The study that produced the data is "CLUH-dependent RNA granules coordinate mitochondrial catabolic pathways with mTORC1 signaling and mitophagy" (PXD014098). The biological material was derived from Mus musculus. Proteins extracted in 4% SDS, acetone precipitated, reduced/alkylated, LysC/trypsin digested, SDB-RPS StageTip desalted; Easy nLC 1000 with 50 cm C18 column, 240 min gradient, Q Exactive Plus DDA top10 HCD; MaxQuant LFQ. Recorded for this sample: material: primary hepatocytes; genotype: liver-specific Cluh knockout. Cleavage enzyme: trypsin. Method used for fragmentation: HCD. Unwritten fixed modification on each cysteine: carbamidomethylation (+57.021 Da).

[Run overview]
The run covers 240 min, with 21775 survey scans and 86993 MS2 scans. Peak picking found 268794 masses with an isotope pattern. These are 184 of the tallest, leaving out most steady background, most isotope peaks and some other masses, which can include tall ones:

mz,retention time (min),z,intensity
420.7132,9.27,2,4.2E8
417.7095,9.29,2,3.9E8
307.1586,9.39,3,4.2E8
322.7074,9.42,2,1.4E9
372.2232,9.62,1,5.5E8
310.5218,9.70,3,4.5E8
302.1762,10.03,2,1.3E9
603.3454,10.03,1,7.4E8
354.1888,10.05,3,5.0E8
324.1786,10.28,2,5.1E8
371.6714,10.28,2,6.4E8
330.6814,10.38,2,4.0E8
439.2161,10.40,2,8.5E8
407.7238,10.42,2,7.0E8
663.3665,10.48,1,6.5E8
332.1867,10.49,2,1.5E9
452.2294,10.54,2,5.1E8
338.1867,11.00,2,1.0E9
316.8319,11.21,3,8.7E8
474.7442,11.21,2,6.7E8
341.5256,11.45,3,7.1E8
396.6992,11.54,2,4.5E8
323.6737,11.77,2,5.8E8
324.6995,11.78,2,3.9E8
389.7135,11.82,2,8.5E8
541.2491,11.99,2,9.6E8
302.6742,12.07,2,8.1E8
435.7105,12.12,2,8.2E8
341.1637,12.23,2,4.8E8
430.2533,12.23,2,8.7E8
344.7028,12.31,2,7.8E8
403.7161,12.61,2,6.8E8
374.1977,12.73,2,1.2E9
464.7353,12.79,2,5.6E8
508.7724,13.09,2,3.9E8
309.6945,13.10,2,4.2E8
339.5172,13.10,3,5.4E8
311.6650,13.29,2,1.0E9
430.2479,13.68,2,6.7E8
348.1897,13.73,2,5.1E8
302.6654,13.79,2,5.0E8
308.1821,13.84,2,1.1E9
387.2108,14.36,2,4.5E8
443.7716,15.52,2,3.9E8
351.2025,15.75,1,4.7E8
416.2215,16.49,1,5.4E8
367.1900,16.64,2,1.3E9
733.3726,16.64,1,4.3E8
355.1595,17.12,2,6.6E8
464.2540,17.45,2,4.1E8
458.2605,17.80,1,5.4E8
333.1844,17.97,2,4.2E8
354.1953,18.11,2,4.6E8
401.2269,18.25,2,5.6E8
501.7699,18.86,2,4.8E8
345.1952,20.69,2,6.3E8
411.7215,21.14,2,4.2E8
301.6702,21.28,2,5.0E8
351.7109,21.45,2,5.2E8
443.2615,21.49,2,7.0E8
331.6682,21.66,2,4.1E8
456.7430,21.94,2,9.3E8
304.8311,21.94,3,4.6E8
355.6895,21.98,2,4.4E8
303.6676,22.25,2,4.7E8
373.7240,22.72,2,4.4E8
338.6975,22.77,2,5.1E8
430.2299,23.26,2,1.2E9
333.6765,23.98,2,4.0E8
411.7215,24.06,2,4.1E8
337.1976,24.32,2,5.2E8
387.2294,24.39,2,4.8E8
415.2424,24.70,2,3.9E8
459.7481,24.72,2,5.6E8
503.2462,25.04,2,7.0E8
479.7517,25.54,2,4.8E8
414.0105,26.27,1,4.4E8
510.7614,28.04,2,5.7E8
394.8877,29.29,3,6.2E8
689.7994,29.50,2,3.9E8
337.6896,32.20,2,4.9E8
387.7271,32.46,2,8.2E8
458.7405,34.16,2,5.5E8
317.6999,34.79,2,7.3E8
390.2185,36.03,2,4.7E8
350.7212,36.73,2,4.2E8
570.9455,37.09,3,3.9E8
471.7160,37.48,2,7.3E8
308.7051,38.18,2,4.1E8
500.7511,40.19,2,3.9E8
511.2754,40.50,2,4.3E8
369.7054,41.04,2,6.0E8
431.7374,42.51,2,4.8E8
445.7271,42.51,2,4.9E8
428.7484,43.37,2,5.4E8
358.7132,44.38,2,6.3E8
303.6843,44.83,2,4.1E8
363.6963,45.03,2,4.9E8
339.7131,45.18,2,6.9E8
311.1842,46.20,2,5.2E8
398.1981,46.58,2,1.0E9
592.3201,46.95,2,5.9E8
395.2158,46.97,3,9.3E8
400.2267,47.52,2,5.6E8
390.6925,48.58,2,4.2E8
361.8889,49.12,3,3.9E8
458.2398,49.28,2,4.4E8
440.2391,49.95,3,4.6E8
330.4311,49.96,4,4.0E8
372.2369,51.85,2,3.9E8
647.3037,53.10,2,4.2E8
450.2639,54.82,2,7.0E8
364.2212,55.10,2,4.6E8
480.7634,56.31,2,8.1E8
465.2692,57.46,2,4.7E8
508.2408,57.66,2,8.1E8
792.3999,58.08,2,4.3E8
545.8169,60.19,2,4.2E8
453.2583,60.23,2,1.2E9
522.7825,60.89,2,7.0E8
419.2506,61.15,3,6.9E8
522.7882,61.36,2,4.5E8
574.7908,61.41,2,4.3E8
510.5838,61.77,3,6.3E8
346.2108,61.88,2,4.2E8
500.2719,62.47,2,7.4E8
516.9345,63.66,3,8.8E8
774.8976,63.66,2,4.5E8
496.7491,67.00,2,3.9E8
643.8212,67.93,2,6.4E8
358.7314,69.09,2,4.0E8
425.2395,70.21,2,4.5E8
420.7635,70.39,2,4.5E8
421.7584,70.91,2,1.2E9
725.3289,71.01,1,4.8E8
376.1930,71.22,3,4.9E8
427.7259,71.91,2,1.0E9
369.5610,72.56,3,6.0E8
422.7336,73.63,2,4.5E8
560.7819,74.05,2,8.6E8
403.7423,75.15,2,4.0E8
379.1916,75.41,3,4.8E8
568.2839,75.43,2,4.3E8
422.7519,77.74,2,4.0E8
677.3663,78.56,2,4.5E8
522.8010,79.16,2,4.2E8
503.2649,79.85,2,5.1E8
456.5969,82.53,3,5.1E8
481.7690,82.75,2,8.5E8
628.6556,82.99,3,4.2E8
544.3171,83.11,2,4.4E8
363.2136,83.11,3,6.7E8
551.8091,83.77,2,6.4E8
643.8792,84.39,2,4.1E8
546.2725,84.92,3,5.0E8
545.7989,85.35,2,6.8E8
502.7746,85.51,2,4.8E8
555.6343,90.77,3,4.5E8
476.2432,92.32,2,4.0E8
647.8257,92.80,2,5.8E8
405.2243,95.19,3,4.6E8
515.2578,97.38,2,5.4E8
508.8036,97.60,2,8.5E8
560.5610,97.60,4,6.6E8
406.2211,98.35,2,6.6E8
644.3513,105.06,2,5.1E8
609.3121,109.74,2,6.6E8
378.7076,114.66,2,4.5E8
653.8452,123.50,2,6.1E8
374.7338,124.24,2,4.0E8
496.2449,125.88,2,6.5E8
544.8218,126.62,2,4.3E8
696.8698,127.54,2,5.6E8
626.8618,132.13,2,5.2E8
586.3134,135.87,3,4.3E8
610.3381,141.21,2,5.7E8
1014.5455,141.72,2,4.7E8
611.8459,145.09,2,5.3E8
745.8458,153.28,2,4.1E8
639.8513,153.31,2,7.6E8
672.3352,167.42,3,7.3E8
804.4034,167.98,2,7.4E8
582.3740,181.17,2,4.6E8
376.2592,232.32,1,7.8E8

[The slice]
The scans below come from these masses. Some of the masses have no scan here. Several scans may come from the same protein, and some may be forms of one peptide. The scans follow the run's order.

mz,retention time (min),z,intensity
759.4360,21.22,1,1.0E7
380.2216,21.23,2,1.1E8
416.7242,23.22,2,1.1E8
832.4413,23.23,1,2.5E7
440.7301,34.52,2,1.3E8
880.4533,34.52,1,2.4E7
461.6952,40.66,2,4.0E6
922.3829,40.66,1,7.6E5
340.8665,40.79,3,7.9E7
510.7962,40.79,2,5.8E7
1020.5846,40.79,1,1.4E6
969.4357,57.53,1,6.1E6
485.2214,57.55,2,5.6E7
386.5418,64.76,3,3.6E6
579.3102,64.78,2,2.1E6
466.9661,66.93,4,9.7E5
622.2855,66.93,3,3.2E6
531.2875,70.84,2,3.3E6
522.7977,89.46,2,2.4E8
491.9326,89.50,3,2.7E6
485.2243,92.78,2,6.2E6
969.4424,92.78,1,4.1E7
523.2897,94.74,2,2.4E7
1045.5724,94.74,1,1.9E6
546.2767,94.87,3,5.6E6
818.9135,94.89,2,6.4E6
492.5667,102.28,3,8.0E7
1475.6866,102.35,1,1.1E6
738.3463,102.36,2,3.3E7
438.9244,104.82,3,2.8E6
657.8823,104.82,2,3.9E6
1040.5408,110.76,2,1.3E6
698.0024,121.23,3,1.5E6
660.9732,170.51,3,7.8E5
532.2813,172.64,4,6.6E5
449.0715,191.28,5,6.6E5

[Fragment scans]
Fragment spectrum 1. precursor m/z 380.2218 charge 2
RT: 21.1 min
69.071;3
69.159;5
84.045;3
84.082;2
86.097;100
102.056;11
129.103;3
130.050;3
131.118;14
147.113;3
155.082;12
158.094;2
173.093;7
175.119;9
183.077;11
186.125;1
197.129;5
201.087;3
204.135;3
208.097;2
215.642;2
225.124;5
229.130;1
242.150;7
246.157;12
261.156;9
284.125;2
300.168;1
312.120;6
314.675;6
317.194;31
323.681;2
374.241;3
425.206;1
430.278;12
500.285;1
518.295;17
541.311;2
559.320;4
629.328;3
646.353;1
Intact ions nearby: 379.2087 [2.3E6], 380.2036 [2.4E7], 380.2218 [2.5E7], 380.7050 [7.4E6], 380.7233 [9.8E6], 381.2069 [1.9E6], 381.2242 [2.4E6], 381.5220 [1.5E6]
Peak annotations: y1 +K (147.113), y2 +G (204.135), y3 +G (261.156), y4 +L (374.241), y6 +GS (518.295), y7 +Q (646.353), y7++ (323.681), b2 +IQ (242.150), y1-H2O (129.103), y2-H2O (186.125), y6-H2O (500.285), y7-NH3 (629.328), y7-H2O++ (314.675), b2-NH3 (225.124), Imm-Q-NH3 (84.045), Imm-K-NH3 (84.082), Imm-L/I (86.097)
ID: IQGSLGGK - 0.99
From: Long-chain-fatty-acid--CoA ligase 5 (Acsl5, Q8JZR0)

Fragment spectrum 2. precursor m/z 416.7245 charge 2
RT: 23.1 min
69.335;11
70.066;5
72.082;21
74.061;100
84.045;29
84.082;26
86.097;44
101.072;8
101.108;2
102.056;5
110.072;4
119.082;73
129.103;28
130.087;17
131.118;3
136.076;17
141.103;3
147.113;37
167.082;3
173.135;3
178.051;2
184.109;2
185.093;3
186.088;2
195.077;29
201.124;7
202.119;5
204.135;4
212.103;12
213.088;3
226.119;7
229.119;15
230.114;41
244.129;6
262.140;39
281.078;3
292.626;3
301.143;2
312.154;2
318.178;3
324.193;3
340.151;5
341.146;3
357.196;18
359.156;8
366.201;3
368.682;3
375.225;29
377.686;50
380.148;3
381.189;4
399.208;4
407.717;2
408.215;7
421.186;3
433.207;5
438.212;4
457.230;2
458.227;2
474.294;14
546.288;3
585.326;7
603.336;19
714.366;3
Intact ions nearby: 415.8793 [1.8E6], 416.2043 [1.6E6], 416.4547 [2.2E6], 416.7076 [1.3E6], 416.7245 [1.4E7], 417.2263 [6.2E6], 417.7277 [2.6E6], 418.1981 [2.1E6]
Peak annotations: y1 +K (147.113), y2 +D (262.140), y3 +L (375.225), y4 +V (474.294), y5 +E (603.336), y6++ +Q (366.201), b2 +TQ (230.114), b3 +E (359.156), b4 +V (458.227), y1-H2O (129.103), y1-NH3 (130.087), y2-H2O (244.129), y5-H2O (585.326), y6-NH3 (714.366), y6-H2O++ (357.196), b2-H2O (212.103), b2-NH3 (213.088), b3-H2O (341.146), a1 (74.061), a2 (202.119), precursor-H2O++ (407.717), precursor-NH3++ (408.215), EV-CO internal (201.124), EV internal (229.119), EVLD internal (457.230), Imm-V (72.082), Imm-E-H2O (84.045), Imm-K-NH3 (84.082), Imm-L/I (86.097), Imm-Q (101.072), Imm-K (101.108), Imm-E (102.056)
ID: TQEVLDK - 0.99
From: Long-chain-fatty-acid--CoA ligase 5 (Acsl5, Q8JZR0)

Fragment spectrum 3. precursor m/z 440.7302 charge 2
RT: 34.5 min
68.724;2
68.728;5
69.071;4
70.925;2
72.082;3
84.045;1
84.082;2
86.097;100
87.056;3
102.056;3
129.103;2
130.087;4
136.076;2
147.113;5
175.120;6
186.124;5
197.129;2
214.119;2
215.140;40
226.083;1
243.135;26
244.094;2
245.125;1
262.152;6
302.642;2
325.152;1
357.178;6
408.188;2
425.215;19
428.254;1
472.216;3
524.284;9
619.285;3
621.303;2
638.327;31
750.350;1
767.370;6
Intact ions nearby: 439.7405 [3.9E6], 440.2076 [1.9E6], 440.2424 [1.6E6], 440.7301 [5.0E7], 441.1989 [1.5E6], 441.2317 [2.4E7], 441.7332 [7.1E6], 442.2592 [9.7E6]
Peak annotations: y1 +R (175.120), y2 +S (262.152), y3 +Y (425.215), y4 +V (524.284), y5 +N (638.327), y6 +E (767.370), b2 +IE (243.135), b3 +N (357.178), y2-NH3 (245.125), y3-NH3 (408.188), y5-NH3 (621.303), y6-NH3 (750.350), a2 (215.140), NV-CO internal (186.124), NV internal (214.119), EN-H2O internal (226.083), EN internal (244.094), Imm-V (72.082), Imm-E-H2O (84.045), Imm-L/I (86.097), Imm-N (87.056), Imm-E (102.056), Imm-Y (136.076)
ID: IENVYSR - 0.99
From: Long-chain-fatty-acid--CoA ligase 5 (Acsl5, Q8JZR0)

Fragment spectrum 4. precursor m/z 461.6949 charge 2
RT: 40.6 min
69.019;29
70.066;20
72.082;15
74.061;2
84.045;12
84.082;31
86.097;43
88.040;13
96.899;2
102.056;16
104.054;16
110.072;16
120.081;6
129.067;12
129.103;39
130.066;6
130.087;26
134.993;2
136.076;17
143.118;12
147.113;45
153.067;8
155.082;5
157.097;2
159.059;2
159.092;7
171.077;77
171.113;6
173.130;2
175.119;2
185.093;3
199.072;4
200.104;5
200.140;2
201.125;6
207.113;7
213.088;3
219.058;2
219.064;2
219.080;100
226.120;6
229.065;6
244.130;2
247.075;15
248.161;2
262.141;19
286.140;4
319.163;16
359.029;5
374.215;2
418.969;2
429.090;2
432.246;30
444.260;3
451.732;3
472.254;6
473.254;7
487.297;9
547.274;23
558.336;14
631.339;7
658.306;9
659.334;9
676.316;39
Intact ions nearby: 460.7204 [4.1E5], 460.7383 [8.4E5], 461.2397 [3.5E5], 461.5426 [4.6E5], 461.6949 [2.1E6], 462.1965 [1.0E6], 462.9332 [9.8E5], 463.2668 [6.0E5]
Peak annotations: y1 +K (147.113), y2 +D (262.141), y3 +G (319.163), y4 +L (432.246), y5 +D (547.274), y6 +E (676.316), b2 +DM (247.075), y1-H2O (129.103), y1-NH3 (130.087), y2-H2O (244.130), y6-H2O (658.306), b2-H2O (229.065), a1 (88.040), a2 (219.080), LG-CO internal (143.118), LG internal (171.113), DLG internal (286.140), Imm-E-H2O (84.045), Imm-K-NH3 (84.082), Imm-L/I (86.097), Imm-E (102.056), Imm-M (104.054)
ID: DMEDLGDK - 0.99
From: CDGSH iron-sulfur domain-containing protein 1 (Cisd1, Q91WS0)

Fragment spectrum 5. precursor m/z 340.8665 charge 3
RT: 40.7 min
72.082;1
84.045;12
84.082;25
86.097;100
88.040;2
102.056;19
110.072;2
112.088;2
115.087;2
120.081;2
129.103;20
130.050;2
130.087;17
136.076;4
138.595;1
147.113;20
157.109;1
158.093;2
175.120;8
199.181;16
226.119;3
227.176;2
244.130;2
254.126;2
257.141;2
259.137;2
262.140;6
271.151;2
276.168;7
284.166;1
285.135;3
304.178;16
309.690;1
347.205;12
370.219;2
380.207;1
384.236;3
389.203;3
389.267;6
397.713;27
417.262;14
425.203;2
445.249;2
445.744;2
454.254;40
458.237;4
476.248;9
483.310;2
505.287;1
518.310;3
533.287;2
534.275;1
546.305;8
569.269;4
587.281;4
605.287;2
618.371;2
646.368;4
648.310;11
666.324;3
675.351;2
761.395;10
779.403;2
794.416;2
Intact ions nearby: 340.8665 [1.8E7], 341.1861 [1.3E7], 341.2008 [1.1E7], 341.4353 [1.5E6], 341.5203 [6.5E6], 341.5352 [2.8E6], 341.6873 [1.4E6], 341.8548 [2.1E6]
Peak annotations: y1 +K (147.113), y2 +D (262.140), y3 +Y (425.203), y6 +NRV (794.416), y6++ (397.713), y7++ +L (454.254), b2 +LL (227.176), y1-H2O (129.103), y1-NH3 (130.087), y2-H2O (244.130), y4-NH3++ (254.126), y6-NH3++ (389.203), y7-H2O++ (445.249), y7-NH3++ (445.744), a2 (199.181), NR internal (271.151), NRV internal (370.219), LNR internal (384.236), NRVY internal (533.287), Imm-V (72.082), Imm-K-NH3 (84.082), Imm-L/I (86.097), Imm-D (88.040), Imm-R-NH3 (112.088), Imm-Y (136.076)
ID: LLNRVYDK - 0.99
From: Long-chain-fatty-acid--CoA ligase 5 (Acsl5, Q8JZR0)
Probably co-isolated: RFLEEATR, 3+, precursor 341.19. Ions: y1 (175.120), y2 (276.168), b2 (304.178), y3 (347.205), b3 (417.262), y4 (476.248), b4 (546.305), y5 (605.287), b5 (675.351)

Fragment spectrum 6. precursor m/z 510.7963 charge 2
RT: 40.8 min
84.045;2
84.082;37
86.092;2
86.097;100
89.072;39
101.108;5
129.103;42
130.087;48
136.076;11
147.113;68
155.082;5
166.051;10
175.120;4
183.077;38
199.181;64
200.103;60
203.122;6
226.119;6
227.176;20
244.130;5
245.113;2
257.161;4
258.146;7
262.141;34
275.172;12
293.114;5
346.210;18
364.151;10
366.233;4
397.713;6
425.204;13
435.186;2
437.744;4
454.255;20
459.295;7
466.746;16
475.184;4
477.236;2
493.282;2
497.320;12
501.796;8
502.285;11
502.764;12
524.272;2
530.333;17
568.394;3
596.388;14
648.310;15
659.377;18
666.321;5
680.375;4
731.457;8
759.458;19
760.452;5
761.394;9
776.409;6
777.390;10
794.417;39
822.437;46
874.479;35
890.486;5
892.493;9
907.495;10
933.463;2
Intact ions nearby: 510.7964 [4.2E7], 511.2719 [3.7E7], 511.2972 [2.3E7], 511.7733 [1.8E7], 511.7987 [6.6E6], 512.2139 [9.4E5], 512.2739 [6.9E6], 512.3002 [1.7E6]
The same neutral mass as scan 5, at another charge and at about the same time. Shared peaks include that scan's b2, y1, y2, y3, y6, y6++ and y7++.
Peak annotations: y1 +K (147.113), y2 +D (262.141), y3 +Y (425.204), y4 +V (524.272), y5 +R (680.375), y6 +N (794.417), y6++ (397.713), y7 +L (907.495), y7++ (454.255), b2 +LL (227.176), b4 +NR (497.320), b5 +V (596.388), b6 +Y (759.458), b7 +D (874.479), b7++ (437.744), y1-H2O (129.103), y1-NH3 (130.087), y2-H2O (244.130), y2-NH3 (245.113), y6-H2O (776.409), y6-NH3 (777.390), a2 (199.181), a5 (568.394), a6 (731.457), precursor-H2O++ (501.796), precursor-NH3++ (502.285), Imm-K-NH3 (84.082), Imm-L/I (86.097), Imm-K (101.108), Imm-Y (136.076)
ID: LLNRVYDK - 0.99
From: Long-chain-fatty-acid--CoA ligase 5 (Acsl5, Q8JZR0)

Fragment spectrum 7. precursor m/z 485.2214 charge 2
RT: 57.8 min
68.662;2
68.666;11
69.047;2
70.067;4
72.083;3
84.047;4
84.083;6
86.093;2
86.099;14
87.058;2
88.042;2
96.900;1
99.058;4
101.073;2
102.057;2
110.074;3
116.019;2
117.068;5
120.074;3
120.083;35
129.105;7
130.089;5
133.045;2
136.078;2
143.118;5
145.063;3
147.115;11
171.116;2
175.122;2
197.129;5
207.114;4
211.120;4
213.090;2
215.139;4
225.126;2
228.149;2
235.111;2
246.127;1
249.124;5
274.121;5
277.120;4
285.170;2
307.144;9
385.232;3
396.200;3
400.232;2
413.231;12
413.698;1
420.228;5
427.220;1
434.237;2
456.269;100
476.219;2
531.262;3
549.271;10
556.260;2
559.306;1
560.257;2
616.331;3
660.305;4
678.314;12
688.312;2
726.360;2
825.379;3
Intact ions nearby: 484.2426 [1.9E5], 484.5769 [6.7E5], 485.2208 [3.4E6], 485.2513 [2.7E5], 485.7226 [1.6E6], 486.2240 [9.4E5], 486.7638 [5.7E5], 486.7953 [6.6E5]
Peak annotations: y1 +K (147.115), y2 +C (307.144), y3 +L (420.228), y4 +E (549.271), y5 +E (678.314), y6 +F (825.379), b2 +GS (145.063), y1-NH3 (130.089), y4-H2O (531.262), y5-H2O (660.305), b3-H2O (274.121), precursor-H2O++ (476.219), Imm-L/I (86.099), Imm-F (120.083)
ID: GSFEELCK - 0.99
From: Long-chain-fatty-acid--CoA ligase 5 (Acsl5, Q8JZR0)

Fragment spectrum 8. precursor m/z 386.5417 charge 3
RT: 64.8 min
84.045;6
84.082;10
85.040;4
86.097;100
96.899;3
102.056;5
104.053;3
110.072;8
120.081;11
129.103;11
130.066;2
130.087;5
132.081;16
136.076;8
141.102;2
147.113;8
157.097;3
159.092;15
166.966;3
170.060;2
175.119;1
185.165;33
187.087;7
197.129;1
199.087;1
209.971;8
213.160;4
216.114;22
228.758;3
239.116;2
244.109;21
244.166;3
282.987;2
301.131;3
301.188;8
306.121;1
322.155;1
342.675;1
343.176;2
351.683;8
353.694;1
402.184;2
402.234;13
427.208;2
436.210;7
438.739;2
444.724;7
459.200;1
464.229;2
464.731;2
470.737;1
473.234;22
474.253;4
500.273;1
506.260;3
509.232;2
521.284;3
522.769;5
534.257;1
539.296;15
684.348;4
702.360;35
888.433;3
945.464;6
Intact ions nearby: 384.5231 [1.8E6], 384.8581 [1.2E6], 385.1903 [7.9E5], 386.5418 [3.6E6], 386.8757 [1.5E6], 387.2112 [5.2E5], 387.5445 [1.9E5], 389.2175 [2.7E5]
Peak annotations: y1 +K (147.113), y2 +P (244.166), y3 +G (301.188), y4 +T (402.234), y5 +H (539.296), y6 +Y (702.360), y6++ (351.683), y7 +W (888.433), y7++ (444.724), y8 +G (945.464), y8++ (473.234), y9++ +V (522.769), b2 +IV (213.160), b9++ (506.260), y1-H2O (129.103), y1-NH3 (130.087), y5-H2O (521.284), y6-H2O (684.348), y6-H2O++ (342.675), y7-NH3++ (436.210), y8-H2O++ (464.229), a2 (185.165), VG internal (157.097), GW-CO internal (216.114), HT internal (239.116), GW internal (244.109), YH internal (301.131), VGW internal (343.176), YHTG internal (459.200), Imm-K-NH3 (84.082), Imm-L/I (86.097), Imm-H (110.072), Imm-Y (136.076), Imm-W (159.092), y8-H2O++ 13C (464.731)
ID: IVGWYHTGPK - 0.99
From: 26S proteasome non-ATPase regulatory subunit 7 (Psmd7, P26516)

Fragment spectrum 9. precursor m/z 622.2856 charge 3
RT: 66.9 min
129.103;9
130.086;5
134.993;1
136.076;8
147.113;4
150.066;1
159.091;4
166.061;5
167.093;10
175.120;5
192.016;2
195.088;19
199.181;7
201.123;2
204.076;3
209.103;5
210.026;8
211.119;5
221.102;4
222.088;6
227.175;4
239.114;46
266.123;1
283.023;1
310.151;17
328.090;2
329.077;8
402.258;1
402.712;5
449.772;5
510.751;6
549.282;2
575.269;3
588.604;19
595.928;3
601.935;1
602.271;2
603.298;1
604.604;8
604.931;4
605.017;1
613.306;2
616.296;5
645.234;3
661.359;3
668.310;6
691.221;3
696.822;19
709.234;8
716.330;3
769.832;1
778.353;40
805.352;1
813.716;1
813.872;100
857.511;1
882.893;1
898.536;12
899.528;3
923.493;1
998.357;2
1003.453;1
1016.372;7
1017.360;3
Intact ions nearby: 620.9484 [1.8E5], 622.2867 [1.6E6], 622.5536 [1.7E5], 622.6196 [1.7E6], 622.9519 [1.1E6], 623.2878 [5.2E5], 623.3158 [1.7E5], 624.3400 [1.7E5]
Peak annotations: y1 +R (175.120), y3 +RA (402.258), y7++ (402.712), y9++ +SE (510.751), y10++ +E (575.269), y11++ +W (668.310), y12++ +G (696.822), y13++ +Y (778.353), y14++ +A (813.872), y15+++ +H (588.604), b2 +TH (239.114), b3 +A (310.151), y13-NH3++ (769.832), y14-NH3++ (805.352), b2-H2O (221.102), a2 (211.119), HA internal (209.103), Imm-Y (136.076), Imm-W (159.091)
ID: THAYGWESEAAMERAR - 0.99
From: Cysteine desulfurase (Nfs1, Q9Z1J3)

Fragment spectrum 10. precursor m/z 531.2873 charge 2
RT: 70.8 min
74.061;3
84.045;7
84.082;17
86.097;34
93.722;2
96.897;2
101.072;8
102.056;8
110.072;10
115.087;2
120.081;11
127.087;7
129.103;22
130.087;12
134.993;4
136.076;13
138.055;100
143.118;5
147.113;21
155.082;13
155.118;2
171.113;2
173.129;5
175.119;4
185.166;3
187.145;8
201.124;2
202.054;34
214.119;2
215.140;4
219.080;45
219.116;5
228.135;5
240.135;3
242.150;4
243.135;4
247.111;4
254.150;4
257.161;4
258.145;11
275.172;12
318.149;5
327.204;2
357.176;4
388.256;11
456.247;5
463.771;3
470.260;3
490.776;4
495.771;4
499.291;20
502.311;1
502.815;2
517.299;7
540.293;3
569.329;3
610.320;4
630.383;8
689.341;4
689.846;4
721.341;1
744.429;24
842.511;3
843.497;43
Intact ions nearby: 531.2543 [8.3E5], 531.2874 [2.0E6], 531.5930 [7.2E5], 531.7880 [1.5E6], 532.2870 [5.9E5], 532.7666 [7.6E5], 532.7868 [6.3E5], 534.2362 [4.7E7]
Peak annotations: y1 +K (147.113), y2 +Q (275.172), y3 +I (388.256), y4 +Q(deam) (517.299), y5 +L (630.383), y6 +N (744.429), y7 +V (843.497), y8++ +M(ox) (495.771), b2 +AM(ox) (219.080), b3 +V (318.149), y1-H2O (129.103), y1-NH3 (130.087), y2-H2O (257.161), y2-NH3 (258.145), y4-H2O (499.291), y8-CH4SO++ (463.771), b2-CH4SO (155.082), b3-CH4SO (254.150), b6-CH4SO (610.320), VNL internal (327.204), NLQ(deam) internal (357.176), VNLQ(deam) internal (456.247), NLQ(deam)I internal (470.260), Imm-Q-NH3 (84.045), Imm-K-NH3 (84.082), Imm-L/I (86.097), Imm-Q (101.072)
ID: AM(ox)VNLQ(deam)IQK - 0.99
From: CDGSH iron-sulfur domain-containing protein 1 (Cisd1, Q91WS0)

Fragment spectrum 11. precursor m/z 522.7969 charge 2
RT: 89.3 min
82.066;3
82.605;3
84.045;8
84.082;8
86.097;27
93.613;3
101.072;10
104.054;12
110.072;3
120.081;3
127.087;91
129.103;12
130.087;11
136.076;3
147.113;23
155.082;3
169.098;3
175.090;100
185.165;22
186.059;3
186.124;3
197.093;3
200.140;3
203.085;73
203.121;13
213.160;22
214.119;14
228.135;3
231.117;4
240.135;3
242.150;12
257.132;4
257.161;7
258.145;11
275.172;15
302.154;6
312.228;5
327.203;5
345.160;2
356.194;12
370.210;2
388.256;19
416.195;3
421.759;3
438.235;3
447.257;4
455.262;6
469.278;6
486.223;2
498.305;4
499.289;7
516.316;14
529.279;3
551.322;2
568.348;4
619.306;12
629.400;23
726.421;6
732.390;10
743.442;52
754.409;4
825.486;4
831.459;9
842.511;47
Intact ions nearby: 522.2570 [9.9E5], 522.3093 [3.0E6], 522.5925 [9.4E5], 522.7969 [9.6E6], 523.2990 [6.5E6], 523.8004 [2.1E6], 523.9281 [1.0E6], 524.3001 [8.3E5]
Compared with scan 10, the neutral mass is about 16.98 Da lighter. The peaks in common include scan 10's y1, y2 and y3.
Peak annotations: y1 +K (147.113), y2 +Q (275.172), y3 +I (388.256), y4 +Q (516.316), y5 +L (629.400), y6 +N (743.442), y7 +V (842.511), y7++ (421.759), b2 +AM (203.085), b3 +V (302.154), b4 +N (416.195), b5 +L (529.279), y1-H2O (129.103), y1-NH3 (130.087), y2-H2O (257.161), y2-NH3 (258.145), y4-H2O (498.305), y4-NH3 (499.289), y6-NH3 (726.421), y7-NH3 (825.486), a2 (175.090), VN-CO internal (186.124), NL-CO internal (200.140), MV-CO internal (203.121), VN internal (214.119), NL internal (228.135), MV internal (231.117), LQ internal (242.150), VNL internal (327.203), MVN internal (345.160), NLQ internal (356.194), QIQ internal (370.210), VNLQ internal (455.262), NLQI internal (469.278), Imm-Q-NH3 (84.045), Imm-K-NH3 (84.082), Imm-L/I (86.097), Imm-Q (101.072), Imm-M (104.054)
ID: AMVNLQIQK - 0.99
From: CDGSH iron-sulfur domain-containing protein 1 (Cisd1, Q91WS0)
Probably co-isolated: VLVLGDSGVGK, 2+, precursor 522.31. Ions: b2 (213.160), b3 (312.228), y5 (447.257), y7 (619.306), y8 (732.390), y9 (831.459)

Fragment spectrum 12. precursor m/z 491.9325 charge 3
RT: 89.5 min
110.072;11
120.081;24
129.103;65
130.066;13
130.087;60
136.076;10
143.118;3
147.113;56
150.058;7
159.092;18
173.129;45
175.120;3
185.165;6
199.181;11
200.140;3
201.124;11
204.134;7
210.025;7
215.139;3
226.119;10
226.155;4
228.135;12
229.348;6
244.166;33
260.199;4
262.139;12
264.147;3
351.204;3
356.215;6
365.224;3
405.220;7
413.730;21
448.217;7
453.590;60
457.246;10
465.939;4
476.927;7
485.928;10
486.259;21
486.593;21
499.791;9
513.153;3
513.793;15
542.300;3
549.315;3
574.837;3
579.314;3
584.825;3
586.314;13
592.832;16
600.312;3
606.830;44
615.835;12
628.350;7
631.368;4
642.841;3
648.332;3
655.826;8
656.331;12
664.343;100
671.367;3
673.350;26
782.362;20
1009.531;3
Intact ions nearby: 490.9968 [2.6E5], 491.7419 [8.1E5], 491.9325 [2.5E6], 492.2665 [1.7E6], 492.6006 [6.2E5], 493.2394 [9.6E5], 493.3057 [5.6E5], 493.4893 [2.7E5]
Peak annotations: y1 +K (147.113), y2 +D (262.139), y3 +W (448.217), y5 +SL (648.332), y11+++ (453.590), b6++ (356.215), b7++ +D (413.730), b8++ +S (457.246), b9++ +L (513.793), b10++ +W (606.830), b11++ +D (664.343), y1-H2O (129.103), y1-NH3 (130.087), y9-NH3++ (586.314), y11-NH3++ (671.367), b7-NH3++ (405.220), b9-NH3 (1009.531), b11-NH3++ (655.826), precursor-H2O+++ (485.928), precursor-NH3+++ (486.259), SL-CO internal (173.129), SL internal (201.124), Imm-W (159.092), precursor-NH3+++ 13C (486.593), b11-NH3++ 13C (656.331)
ID: N(deam)GIIRRDSLWDK - 0.95
From: Long-chain-fatty-acid--CoA ligase 5 (Acsl5, Q8JZR0)

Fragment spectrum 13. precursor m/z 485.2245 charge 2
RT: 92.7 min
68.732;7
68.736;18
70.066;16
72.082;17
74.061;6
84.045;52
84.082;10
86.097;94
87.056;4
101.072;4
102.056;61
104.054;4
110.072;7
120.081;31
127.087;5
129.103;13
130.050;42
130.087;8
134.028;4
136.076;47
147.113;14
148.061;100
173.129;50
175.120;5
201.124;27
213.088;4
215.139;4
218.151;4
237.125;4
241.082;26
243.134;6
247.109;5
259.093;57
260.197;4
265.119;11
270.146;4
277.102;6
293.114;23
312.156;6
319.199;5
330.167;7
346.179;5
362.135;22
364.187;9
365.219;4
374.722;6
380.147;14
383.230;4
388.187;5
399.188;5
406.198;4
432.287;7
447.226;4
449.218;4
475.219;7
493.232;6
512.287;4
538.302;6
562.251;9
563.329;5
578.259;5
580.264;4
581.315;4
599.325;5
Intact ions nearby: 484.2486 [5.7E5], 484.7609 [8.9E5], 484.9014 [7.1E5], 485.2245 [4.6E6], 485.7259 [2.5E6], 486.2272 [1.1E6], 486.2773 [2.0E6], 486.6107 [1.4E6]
Peak annotations: y1 +E (148.061), y2 +E (277.102), b2 +SL (201.124), b3 +Y (364.187), b4 +E (493.232), b5 +S (580.264), y1-H2O (130.050), y2-H2O (259.093), b3-H2O (346.179), b4-H2O (475.219), b5-H2O (562.251), a2 (173.129), IE-CO internal (215.139), IE internal (243.134), YE-CO internal (265.119), YE internal (293.114), ESI-H2O internal (312.156), ESI internal (330.167), YES-H2O internal (362.135), YES internal (380.147), LYE-H2O internal (388.187), LYE internal (406.198), Imm-E-H2O (84.045), Imm-L/I (86.097), Imm-E (102.056), Imm-Y (136.076)
ID: SLYESIEE - 0.98
From: Long-chain-fatty-acid--CoA ligase 5 (Acsl5, Q8JZR0)

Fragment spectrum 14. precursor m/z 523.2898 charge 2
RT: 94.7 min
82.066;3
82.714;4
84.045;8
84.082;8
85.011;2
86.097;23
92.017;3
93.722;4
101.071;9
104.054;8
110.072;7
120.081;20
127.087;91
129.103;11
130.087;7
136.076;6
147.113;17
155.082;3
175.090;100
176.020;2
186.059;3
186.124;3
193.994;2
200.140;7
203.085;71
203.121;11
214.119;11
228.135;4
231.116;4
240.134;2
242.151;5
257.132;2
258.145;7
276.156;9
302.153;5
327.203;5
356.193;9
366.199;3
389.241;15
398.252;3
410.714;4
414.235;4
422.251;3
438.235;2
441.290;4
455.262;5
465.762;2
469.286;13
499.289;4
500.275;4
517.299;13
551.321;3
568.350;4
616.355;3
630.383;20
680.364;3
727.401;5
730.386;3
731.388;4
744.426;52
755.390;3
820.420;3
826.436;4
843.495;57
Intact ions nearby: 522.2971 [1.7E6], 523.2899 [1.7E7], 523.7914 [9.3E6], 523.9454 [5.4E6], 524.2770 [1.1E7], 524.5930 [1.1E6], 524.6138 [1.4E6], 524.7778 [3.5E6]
Compared with scan 11, the neutral mass is about 0.99 Da heavier. Recurring here: that scan's b2, b3 and y1. Shifted by that mass: scan 11's y2 to 276.156, y3 to 389.241, y4 to 517.299, y5 to 630.383, y6 to 744.426.
Peak annotations: y1 +K (147.113), y2 +Q(deam) (276.156), y3 +I (389.241), y4 +Q (517.299), y5 +L (630.383), y6 +N (744.426), y7 +V (843.495), y7++ (422.251), b2 +AM (203.085), b3 +V (302.153), y1-H2O (129.103), y1-NH3 (130.087), y2-H2O (258.145), y4-H2O (499.289), y4-NH3 (500.275), y6-NH3 (727.401), a2 (175.090), VN-CO internal (186.124), NL-CO internal (200.140), MV-CO internal (203.121), VN internal (214.119), NL internal (228.135), MV internal (231.116), LQ internal (242.151), VNL internal (327.203), NLQ internal (356.193), VNLQ internal (455.262), Imm-Q-NH3 (84.045), Imm-K-NH3 (84.082), Imm-L/I (86.097), Imm-Q (101.071), Imm-M (104.054)
ID: AMVNLQIQ(deam)K - 0.99
From: CDGSH iron-sulfur domain-containing protein 1 (Cisd1, Q91WS0)

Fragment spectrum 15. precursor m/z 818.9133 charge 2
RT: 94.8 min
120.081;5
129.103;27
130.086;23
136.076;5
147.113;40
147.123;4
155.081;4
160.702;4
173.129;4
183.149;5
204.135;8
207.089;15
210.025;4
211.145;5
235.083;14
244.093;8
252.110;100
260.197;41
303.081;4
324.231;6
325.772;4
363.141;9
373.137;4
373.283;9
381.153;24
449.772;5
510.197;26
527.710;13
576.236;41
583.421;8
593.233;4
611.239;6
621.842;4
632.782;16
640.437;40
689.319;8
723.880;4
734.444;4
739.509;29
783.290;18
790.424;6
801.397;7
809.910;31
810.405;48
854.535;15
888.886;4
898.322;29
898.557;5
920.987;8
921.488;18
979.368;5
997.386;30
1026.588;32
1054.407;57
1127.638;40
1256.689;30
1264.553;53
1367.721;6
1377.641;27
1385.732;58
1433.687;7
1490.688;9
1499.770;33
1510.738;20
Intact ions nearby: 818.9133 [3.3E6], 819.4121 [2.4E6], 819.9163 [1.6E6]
Peak annotations: y1 +K (147.113), y2 +I (260.197), y3 +I (373.283), y5 +PL (583.421), y6 +G (640.437), y7 +V (739.509), y8 +N(deam) (854.535), y10 +GD (1026.588), y11 +T (1127.638), y12 +E (1256.689), y13 +E (1385.732), y14 +N (1499.770), b2 +HN (252.110), b3 +E (381.153), b4 +E (510.197), b5 +T (611.239), b7 +GD (783.290), b8 +N(deam) (898.322), b9 +V (997.386), b10 +G (1054.407), b10++ (527.710), b11++ +P (576.236), b12 +L (1264.553), b12++ (632.782), b13 +I (1377.641), b13++ (689.319), y1-H2O (129.103), y1-NH3 (130.086), y13-H2O (1367.721), b2-NH3 (235.083), b3-H2O (363.141), b5-H2O (593.233), b9-H2O (979.368), precursor-H2O++ (809.910), precursor-NH3++ (810.405), GP internal (155.081), PL-CO internal (183.149), PL internal (211.145), NE internal (244.093), PLI internal (324.231), NEE internal (373.137)
ID: HNEETGDN(deam)VGPLIIK - 0.99
From: CDGSH iron-sulfur domain-containing protein 1 (Cisd1, Q91WS0)

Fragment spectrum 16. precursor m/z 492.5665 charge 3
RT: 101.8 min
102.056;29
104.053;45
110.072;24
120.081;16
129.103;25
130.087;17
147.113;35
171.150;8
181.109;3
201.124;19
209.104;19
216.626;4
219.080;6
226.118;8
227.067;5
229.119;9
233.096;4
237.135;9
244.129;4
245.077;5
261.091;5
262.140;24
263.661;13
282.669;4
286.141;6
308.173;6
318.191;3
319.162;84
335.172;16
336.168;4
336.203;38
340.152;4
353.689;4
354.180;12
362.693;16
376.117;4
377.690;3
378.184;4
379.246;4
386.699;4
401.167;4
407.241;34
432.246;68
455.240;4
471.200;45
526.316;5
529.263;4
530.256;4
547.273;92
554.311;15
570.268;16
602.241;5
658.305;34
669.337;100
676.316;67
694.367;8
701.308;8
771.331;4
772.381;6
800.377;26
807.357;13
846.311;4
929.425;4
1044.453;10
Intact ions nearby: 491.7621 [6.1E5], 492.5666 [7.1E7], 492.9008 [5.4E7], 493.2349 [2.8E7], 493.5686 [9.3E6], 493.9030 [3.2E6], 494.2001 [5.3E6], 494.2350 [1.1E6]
Compared with scan 4, this peptide measures about 553.30 Da heavier. The peaks in common include that scan's y1, y2, y3, y4, y5 and y6. Moved by the same mass: scan 4's b2 to 800.377 (b7 here).
Peak annotations: y1 +K (147.113), y2 +D (262.140), y3 +G (319.162), y4 +L (432.246), y4++ (216.626), y5 +D (547.273), y6 +E (676.316), y7 +M (807.357), b3 +VVH (336.203), b4 +A (407.241), b5 +F (554.311), b6 +D (669.337), b6++ (335.172), b7 +M (800.377), b8 +E (929.425), b9 +D (1044.453), y1-H2O (129.103), y1-NH3 (130.087), y2-H2O (244.129), y5-H2O (529.263), y6-H2O (658.305), b3-H2O (318.191), b10-H2O++ (570.268), a2 (171.150), a4 (379.246), a5 (526.316), a7 (772.381), HA-CO internal (181.109), DL-CO internal (201.124), HA internal (209.104), ED-H2O internal (227.067), DL internal (229.119), ME-CO internal (233.096), VH internal (237.135), ED internal (245.077), ME internal (261.091), DLG internal (286.141), VHA internal (308.173), DME internal (376.117), DLGD internal (401.167), VHAF internal (455.240), HAFD internal (471.200), Imm-E (102.056), Imm-M (104.053), Imm-H (110.072), Imm-F (120.081)
ID: VVHAFDMEDLGDK - 0.99
From: CDGSH iron-sulfur domain-containing protein 1 (Cisd1, Q91WS0)

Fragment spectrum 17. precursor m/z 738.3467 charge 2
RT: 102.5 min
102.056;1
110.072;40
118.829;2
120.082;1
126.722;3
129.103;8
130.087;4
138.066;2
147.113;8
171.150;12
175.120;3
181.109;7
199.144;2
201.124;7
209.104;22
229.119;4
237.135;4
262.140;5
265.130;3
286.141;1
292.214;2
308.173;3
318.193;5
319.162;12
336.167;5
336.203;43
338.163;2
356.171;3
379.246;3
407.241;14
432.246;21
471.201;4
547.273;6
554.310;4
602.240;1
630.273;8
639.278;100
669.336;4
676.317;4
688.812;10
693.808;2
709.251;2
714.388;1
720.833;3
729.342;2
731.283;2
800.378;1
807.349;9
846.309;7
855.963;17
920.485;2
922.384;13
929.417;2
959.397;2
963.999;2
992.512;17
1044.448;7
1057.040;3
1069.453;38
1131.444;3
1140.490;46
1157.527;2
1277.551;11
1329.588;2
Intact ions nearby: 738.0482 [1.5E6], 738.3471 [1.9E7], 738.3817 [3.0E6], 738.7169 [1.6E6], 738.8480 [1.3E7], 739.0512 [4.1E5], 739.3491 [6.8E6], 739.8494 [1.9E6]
The same neutral mass as scan 16, in a different charge state. The peaks in common include that scan's b9, y1, y2, y3, y4, y5, y6 and y7.
Peak annotations: y1 +K (147.113), y2 +D (262.140), y3 +G (319.162), y4 +L (432.246), y5 +D (547.273), y6 +E (676.317), y7 +M (807.349), y8 +D (922.384), y9 +F (1069.453), y10 +A (1140.490), y11 +H (1277.551), y11++ (639.278), y12++ +V (688.812), b2 +VV (199.144), b3 +H (336.203), b4 +A (407.241), b5 +F (554.310), b6 +D (669.336), b7 +M (800.378), b8 +E (929.417), b9 +D (1044.448), b10 +L (1157.527), b12 +GD (1329.588), y1-H2O (129.103), y1-NH3 (130.087), y11-H2O++ (630.273), b3-H2O (318.193), a2 (171.150), a4 (379.246), precursor-H2O++ (729.342), HA-CO internal (181.109), DL-CO internal (201.124), HA internal (209.104), DL internal (229.119), VH internal (237.135), DLG internal (286.141), VHA internal (308.173), HAF internal (356.171), HAFD internal (471.201), Imm-E (102.056), Imm-H (110.072), Imm-F (120.082)
ID: VVHAFDMEDLGDK - 0.99
From: CDGSH iron-sulfur domain-containing protein 1 (Cisd1, Q91WS0)

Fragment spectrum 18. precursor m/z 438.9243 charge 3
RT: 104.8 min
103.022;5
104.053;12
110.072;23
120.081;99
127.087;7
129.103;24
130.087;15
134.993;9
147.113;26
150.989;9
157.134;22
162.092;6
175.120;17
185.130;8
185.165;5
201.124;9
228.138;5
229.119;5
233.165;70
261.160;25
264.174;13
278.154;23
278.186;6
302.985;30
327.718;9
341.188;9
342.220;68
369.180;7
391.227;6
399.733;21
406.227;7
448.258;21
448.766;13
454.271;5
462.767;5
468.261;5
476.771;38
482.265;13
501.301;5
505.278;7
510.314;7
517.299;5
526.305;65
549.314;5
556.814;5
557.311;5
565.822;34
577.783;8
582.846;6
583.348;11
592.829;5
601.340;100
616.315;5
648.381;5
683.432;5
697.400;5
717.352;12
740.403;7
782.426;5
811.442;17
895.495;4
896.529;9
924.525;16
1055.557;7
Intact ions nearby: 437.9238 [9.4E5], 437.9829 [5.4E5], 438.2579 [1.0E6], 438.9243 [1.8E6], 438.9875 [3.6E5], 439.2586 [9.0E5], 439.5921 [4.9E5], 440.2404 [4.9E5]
Peak annotations: y1 +K (147.113), y2 +M (278.154), y4 +NI (505.278), y8++ (501.301), y9++ +E (565.822), y10++ +A (601.340), b2 +LA (185.130), b8 (924.525), b8++ (462.767), y1-H2O (129.103), y1-NH3 (130.087), y5-NH3 (616.315), y9-H2O++ (556.814), y9-NH3++ (557.311), y10-NH3++ (592.829), a2 (157.134), a8 (896.529), Imm-M (104.053)
ID: LAERLVQNIMK - 0.99
From: Cysteine desulfurase (Nfs1, Q9Z1J3)

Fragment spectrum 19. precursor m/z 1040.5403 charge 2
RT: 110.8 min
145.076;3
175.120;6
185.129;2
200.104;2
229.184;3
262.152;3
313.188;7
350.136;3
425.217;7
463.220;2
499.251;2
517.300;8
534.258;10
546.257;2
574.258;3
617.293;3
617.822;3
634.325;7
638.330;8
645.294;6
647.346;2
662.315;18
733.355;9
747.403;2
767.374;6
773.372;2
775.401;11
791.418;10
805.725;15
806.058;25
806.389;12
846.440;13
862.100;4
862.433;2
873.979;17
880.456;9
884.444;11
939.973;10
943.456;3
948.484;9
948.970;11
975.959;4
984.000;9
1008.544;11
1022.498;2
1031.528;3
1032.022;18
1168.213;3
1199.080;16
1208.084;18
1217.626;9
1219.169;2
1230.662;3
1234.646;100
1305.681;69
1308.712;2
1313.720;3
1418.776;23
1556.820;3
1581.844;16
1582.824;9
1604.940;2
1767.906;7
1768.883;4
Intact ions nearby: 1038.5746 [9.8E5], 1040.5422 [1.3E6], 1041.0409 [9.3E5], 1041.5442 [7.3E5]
Compared with scan 3, this peptide measures about 1199.62 Da heavier. Shared peaks include that scan's y1, y2, y3, y5 and y6. Shifted by that mass: that scan's b3 to 1556.820 (b14 here).
Peak annotations: y1 +R (175.120), y2 +S (262.152), y3 +Y (425.217), y5 +NV (638.330), y6 +E (767.374), y7 +I (880.456), y8 +K (1008.544), y10 +PE (1234.646), y10++ (617.822), y11 +A (1305.681), y12 +I (1418.776), y13 +Y (1581.844), y13++ (791.418), y15 +GE (1767.906), y15++ (884.444), y16++ +Q (948.484), y17++ +A (984.000), b2 +LA (185.129), b3 +Q (313.188), b5 +GE (499.251), b6 +Y (662.315), b7 +I (775.401), b8 +A (846.440), b12 (1313.720), b14 +EN (1556.820), y7-H2O (862.433), y10-NH3 (1217.626), y16-NH3++ (939.973), b6-NH3 (645.294), a6 (634.325), a7 (747.403), precursor-H2O++ (1031.528), precursor-NH3++ (1032.022), AQ internal (200.104), GEY internal (350.136), GEYI internal (463.220)
ID: LAQGEYIAPEKIENVYSR - 0.99
From: Long-chain-fatty-acid--CoA ligase 5 (Acsl5, Q8JZR0)

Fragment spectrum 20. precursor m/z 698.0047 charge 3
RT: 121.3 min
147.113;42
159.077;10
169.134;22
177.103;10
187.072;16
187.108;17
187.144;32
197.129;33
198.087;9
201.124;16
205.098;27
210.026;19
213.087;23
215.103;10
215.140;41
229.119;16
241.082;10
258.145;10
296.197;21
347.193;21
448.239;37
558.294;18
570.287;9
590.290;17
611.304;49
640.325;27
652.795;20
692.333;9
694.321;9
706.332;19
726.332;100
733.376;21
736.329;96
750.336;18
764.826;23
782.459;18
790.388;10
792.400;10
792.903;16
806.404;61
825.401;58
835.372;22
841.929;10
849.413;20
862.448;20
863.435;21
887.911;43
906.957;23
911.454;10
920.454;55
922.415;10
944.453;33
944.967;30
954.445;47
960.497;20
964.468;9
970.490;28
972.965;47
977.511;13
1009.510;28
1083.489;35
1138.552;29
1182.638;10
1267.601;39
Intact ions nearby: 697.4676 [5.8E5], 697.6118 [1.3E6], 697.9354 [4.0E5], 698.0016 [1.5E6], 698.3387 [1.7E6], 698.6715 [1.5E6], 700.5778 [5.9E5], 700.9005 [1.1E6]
Peak annotations: y1 +K (147.113), y3 +AE (347.193), y4 +T (448.239), y5 +Y (611.304), y6 +D (726.332), y7 +V (825.401), y8 +E (954.445), y9 +E (1083.489), y15++ (887.911), y16++ +I (944.453), y17++ +G (972.965), b2 +FG (205.098), b9 (1009.510), b10 +E (1138.552), b11 +E (1267.601), y2-H2O (258.145), b8-NH3 (863.435), a2 (177.103), precursor-NH3+++ (692.333), VD-CO internal (187.108), EV-CO internal (201.124), VD internal (215.103), EV internal (229.119)
ID: FGIGRFTTEEEVDYTAEK - 0.99
From: Cysteine desulfurase (Nfs1, Q9Z1J3)

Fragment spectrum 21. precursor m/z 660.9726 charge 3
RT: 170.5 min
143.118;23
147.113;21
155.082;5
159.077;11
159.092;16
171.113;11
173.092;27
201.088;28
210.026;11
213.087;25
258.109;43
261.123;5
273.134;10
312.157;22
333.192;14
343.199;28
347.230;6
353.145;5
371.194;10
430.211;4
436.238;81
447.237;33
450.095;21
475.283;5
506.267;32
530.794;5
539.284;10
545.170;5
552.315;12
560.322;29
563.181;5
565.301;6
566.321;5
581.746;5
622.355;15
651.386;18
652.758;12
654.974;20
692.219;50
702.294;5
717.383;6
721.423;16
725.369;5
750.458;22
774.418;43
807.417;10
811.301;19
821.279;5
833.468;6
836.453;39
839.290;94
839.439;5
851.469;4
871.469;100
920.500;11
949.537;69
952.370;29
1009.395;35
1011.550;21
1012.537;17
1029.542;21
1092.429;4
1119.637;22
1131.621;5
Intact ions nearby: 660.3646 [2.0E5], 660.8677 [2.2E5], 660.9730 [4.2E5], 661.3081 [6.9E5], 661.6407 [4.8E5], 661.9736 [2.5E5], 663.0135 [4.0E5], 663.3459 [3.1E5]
Peak annotations: none made
ID: none found

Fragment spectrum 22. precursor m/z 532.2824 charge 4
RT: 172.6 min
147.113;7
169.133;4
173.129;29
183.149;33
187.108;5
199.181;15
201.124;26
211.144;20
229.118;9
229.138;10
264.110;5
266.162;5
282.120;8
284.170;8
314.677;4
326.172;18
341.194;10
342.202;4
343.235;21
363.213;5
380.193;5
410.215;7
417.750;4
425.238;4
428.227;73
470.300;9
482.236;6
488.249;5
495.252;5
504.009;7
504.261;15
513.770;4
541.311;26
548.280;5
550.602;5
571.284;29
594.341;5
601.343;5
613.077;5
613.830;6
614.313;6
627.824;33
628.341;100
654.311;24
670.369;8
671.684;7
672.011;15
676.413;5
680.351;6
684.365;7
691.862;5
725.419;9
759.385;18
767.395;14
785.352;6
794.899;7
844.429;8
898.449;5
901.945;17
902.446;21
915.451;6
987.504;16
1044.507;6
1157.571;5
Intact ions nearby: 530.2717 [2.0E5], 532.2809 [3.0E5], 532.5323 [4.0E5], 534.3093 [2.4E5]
Peak annotations: y1 +K (147.113), y2 +H (284.170), y3 +G (341.194), y4 +S (428.227), y5 +I (541.311), y6 +S (628.341), y6++ (314.677), y7 +M (759.385), y7++ (380.193), y9 +DL (987.504), y12++ +MKI (680.351), y14++ +ND (794.899), y15++ +V (844.429), y16++ +D (901.945), y18+++ +PL (671.684), y18++++ (504.009), b2 +IP (211.144), b7 (767.395), b8 +M (898.449), b9++ +K (513.770), b11++ +ID (627.824), b12++ +L (684.365), y2-H2O (266.162), y4-H2O (410.215), a2 (183.149), SI-CO internal (173.129), SI internal (201.124), LD internal (229.118), SGH-H2O internal (264.110), SGH internal (282.120), PLD internal (326.172), IDL internal (342.202), PLDV internal (425.238), KIDL internal (470.300), PLDVND internal (654.311), y18++++ 13C (504.261), y16++ 13C (902.446)
ID: IPLDVNDMKIDLMSISGHK - 0.99
From: Cysteine desulfurase (Nfs1, Q9Z1J3)

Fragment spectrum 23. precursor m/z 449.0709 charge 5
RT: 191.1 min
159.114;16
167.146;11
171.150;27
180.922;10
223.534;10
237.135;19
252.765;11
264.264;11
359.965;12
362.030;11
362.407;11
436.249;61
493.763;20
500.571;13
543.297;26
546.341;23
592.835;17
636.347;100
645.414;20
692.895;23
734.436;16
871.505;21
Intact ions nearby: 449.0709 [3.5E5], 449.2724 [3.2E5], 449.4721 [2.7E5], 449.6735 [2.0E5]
Peak annotations: y3++ +IGK (159.114), y6 +FNR (734.436), y7 +H (871.505), y7++ (436.249), y8++ +D (493.763), y9++ +V (543.297), y10++ +V (592.835), y11++ +S (636.347), y12++ +L (692.895), b6 (645.414), a2 (171.150), VH internal (237.135)
ID: VVVHPLVLLSVVDHFNRIGK - 0.90
From: 26S proteasome non-ATPase regulatory subunit 7 (Psmd7, P26516)

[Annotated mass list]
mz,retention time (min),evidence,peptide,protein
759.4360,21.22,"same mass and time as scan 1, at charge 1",IQGSLGGK,Acsl5
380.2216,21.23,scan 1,IQGSLGGK,Acsl5
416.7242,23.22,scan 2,TQEVLDK,Acsl5
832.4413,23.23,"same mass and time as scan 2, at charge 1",TQEVLDK,Acsl5
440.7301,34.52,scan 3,IENVYSR,Acsl5
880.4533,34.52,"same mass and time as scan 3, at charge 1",IENVYSR,Acsl5
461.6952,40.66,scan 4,DMEDLGDK,Cisd1
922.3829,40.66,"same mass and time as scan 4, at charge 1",DMEDLGDK,Cisd1
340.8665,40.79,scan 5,LLNRVYDK,Acsl5
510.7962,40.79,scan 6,LLNRVYDK,Acsl5
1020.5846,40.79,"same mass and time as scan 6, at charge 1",LLNRVYDK,Acsl5
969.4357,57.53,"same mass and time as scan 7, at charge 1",GSFEELCK,Acsl5
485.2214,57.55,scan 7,GSFEELCK,Acsl5
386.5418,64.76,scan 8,IVGWYHTGPK,Psmd7
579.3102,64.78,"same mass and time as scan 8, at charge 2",IVGWYHTGPK,Psmd7
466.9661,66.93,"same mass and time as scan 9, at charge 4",THAYGWESEAAMERAR,Nfs1
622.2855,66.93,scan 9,THAYGWESEAAMERAR,Nfs1
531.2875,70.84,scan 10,AM(ox)VNLQ(deam)IQK,Cisd1
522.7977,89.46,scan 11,AMVNLQIQK,Cisd1
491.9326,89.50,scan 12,N(deam)GIIRRDSLWDK,Acsl5
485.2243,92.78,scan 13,SLYESIEE,Acsl5
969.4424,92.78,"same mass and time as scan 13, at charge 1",SLYESIEE,Acsl5
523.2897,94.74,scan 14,AMVNLQIQ(deam)K,Cisd1
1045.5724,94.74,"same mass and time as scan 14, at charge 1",AMVNLQIQ(deam)K,Cisd1
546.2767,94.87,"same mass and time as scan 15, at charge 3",HNEETGDN(deam)VGPLIIK,Cisd1
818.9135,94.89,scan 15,HNEETGDN(deam)VGPLIIK,Cisd1
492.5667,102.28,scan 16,VVHAFDMEDLGDK,Cisd1
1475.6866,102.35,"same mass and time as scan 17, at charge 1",VVHAFDMEDLGDK,Cisd1
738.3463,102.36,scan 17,VVHAFDMEDLGDK,Cisd1
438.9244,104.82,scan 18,LAERLVQNIMK,Nfs1
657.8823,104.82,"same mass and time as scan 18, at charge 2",LAERLVQNIMK,Nfs1
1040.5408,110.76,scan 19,LAQGEYIAPEKIENVYSR,Acsl5
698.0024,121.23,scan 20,FGIGRFTTEEEVDYTAEK,Nfs1
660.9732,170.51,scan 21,unknown,-
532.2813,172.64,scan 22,IPLDVNDMKIDLMSISGHK,Nfs1
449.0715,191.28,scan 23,VVVHPLVLLSVVDHFNRIGK,Psmd7

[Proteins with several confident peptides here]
- Scans 1, 2, 3, 5, 6, 7, 12, 13 and 19: 8 peptides of Long-chain-fatty-acid--CoA ligase 5 (Acsl5, Q8JZR0). These scans cover residues 354-361, 388-399, 405-412, 511-517, 547-564, 604-611 and 676-683 of its 683 residues.
- Scans 4, 10, 11, 14, 15, 16 and 17: 4 peptides of CDGSH iron-sulfur domain-containing protein 1 (Cisd1, Q91WS0). These scans cover residues 43-51, 56-68 and 90-104 of its 108 residues.
- Scans 8 and 23: 2 peptides of 26S proteasome non-ATPase regulatory subunit 7 (Psmd7, P26516). These scans cover residues 9-28 and 91-100 of its 321 residues.
- Scans 9, 18, 20 and 22: 4 peptides of Cysteine desulfurase (Nfs1, Q9Z1J3). These scans cover residues 94-109, 242-260, 327-337 and 410-427 of its 459 residues.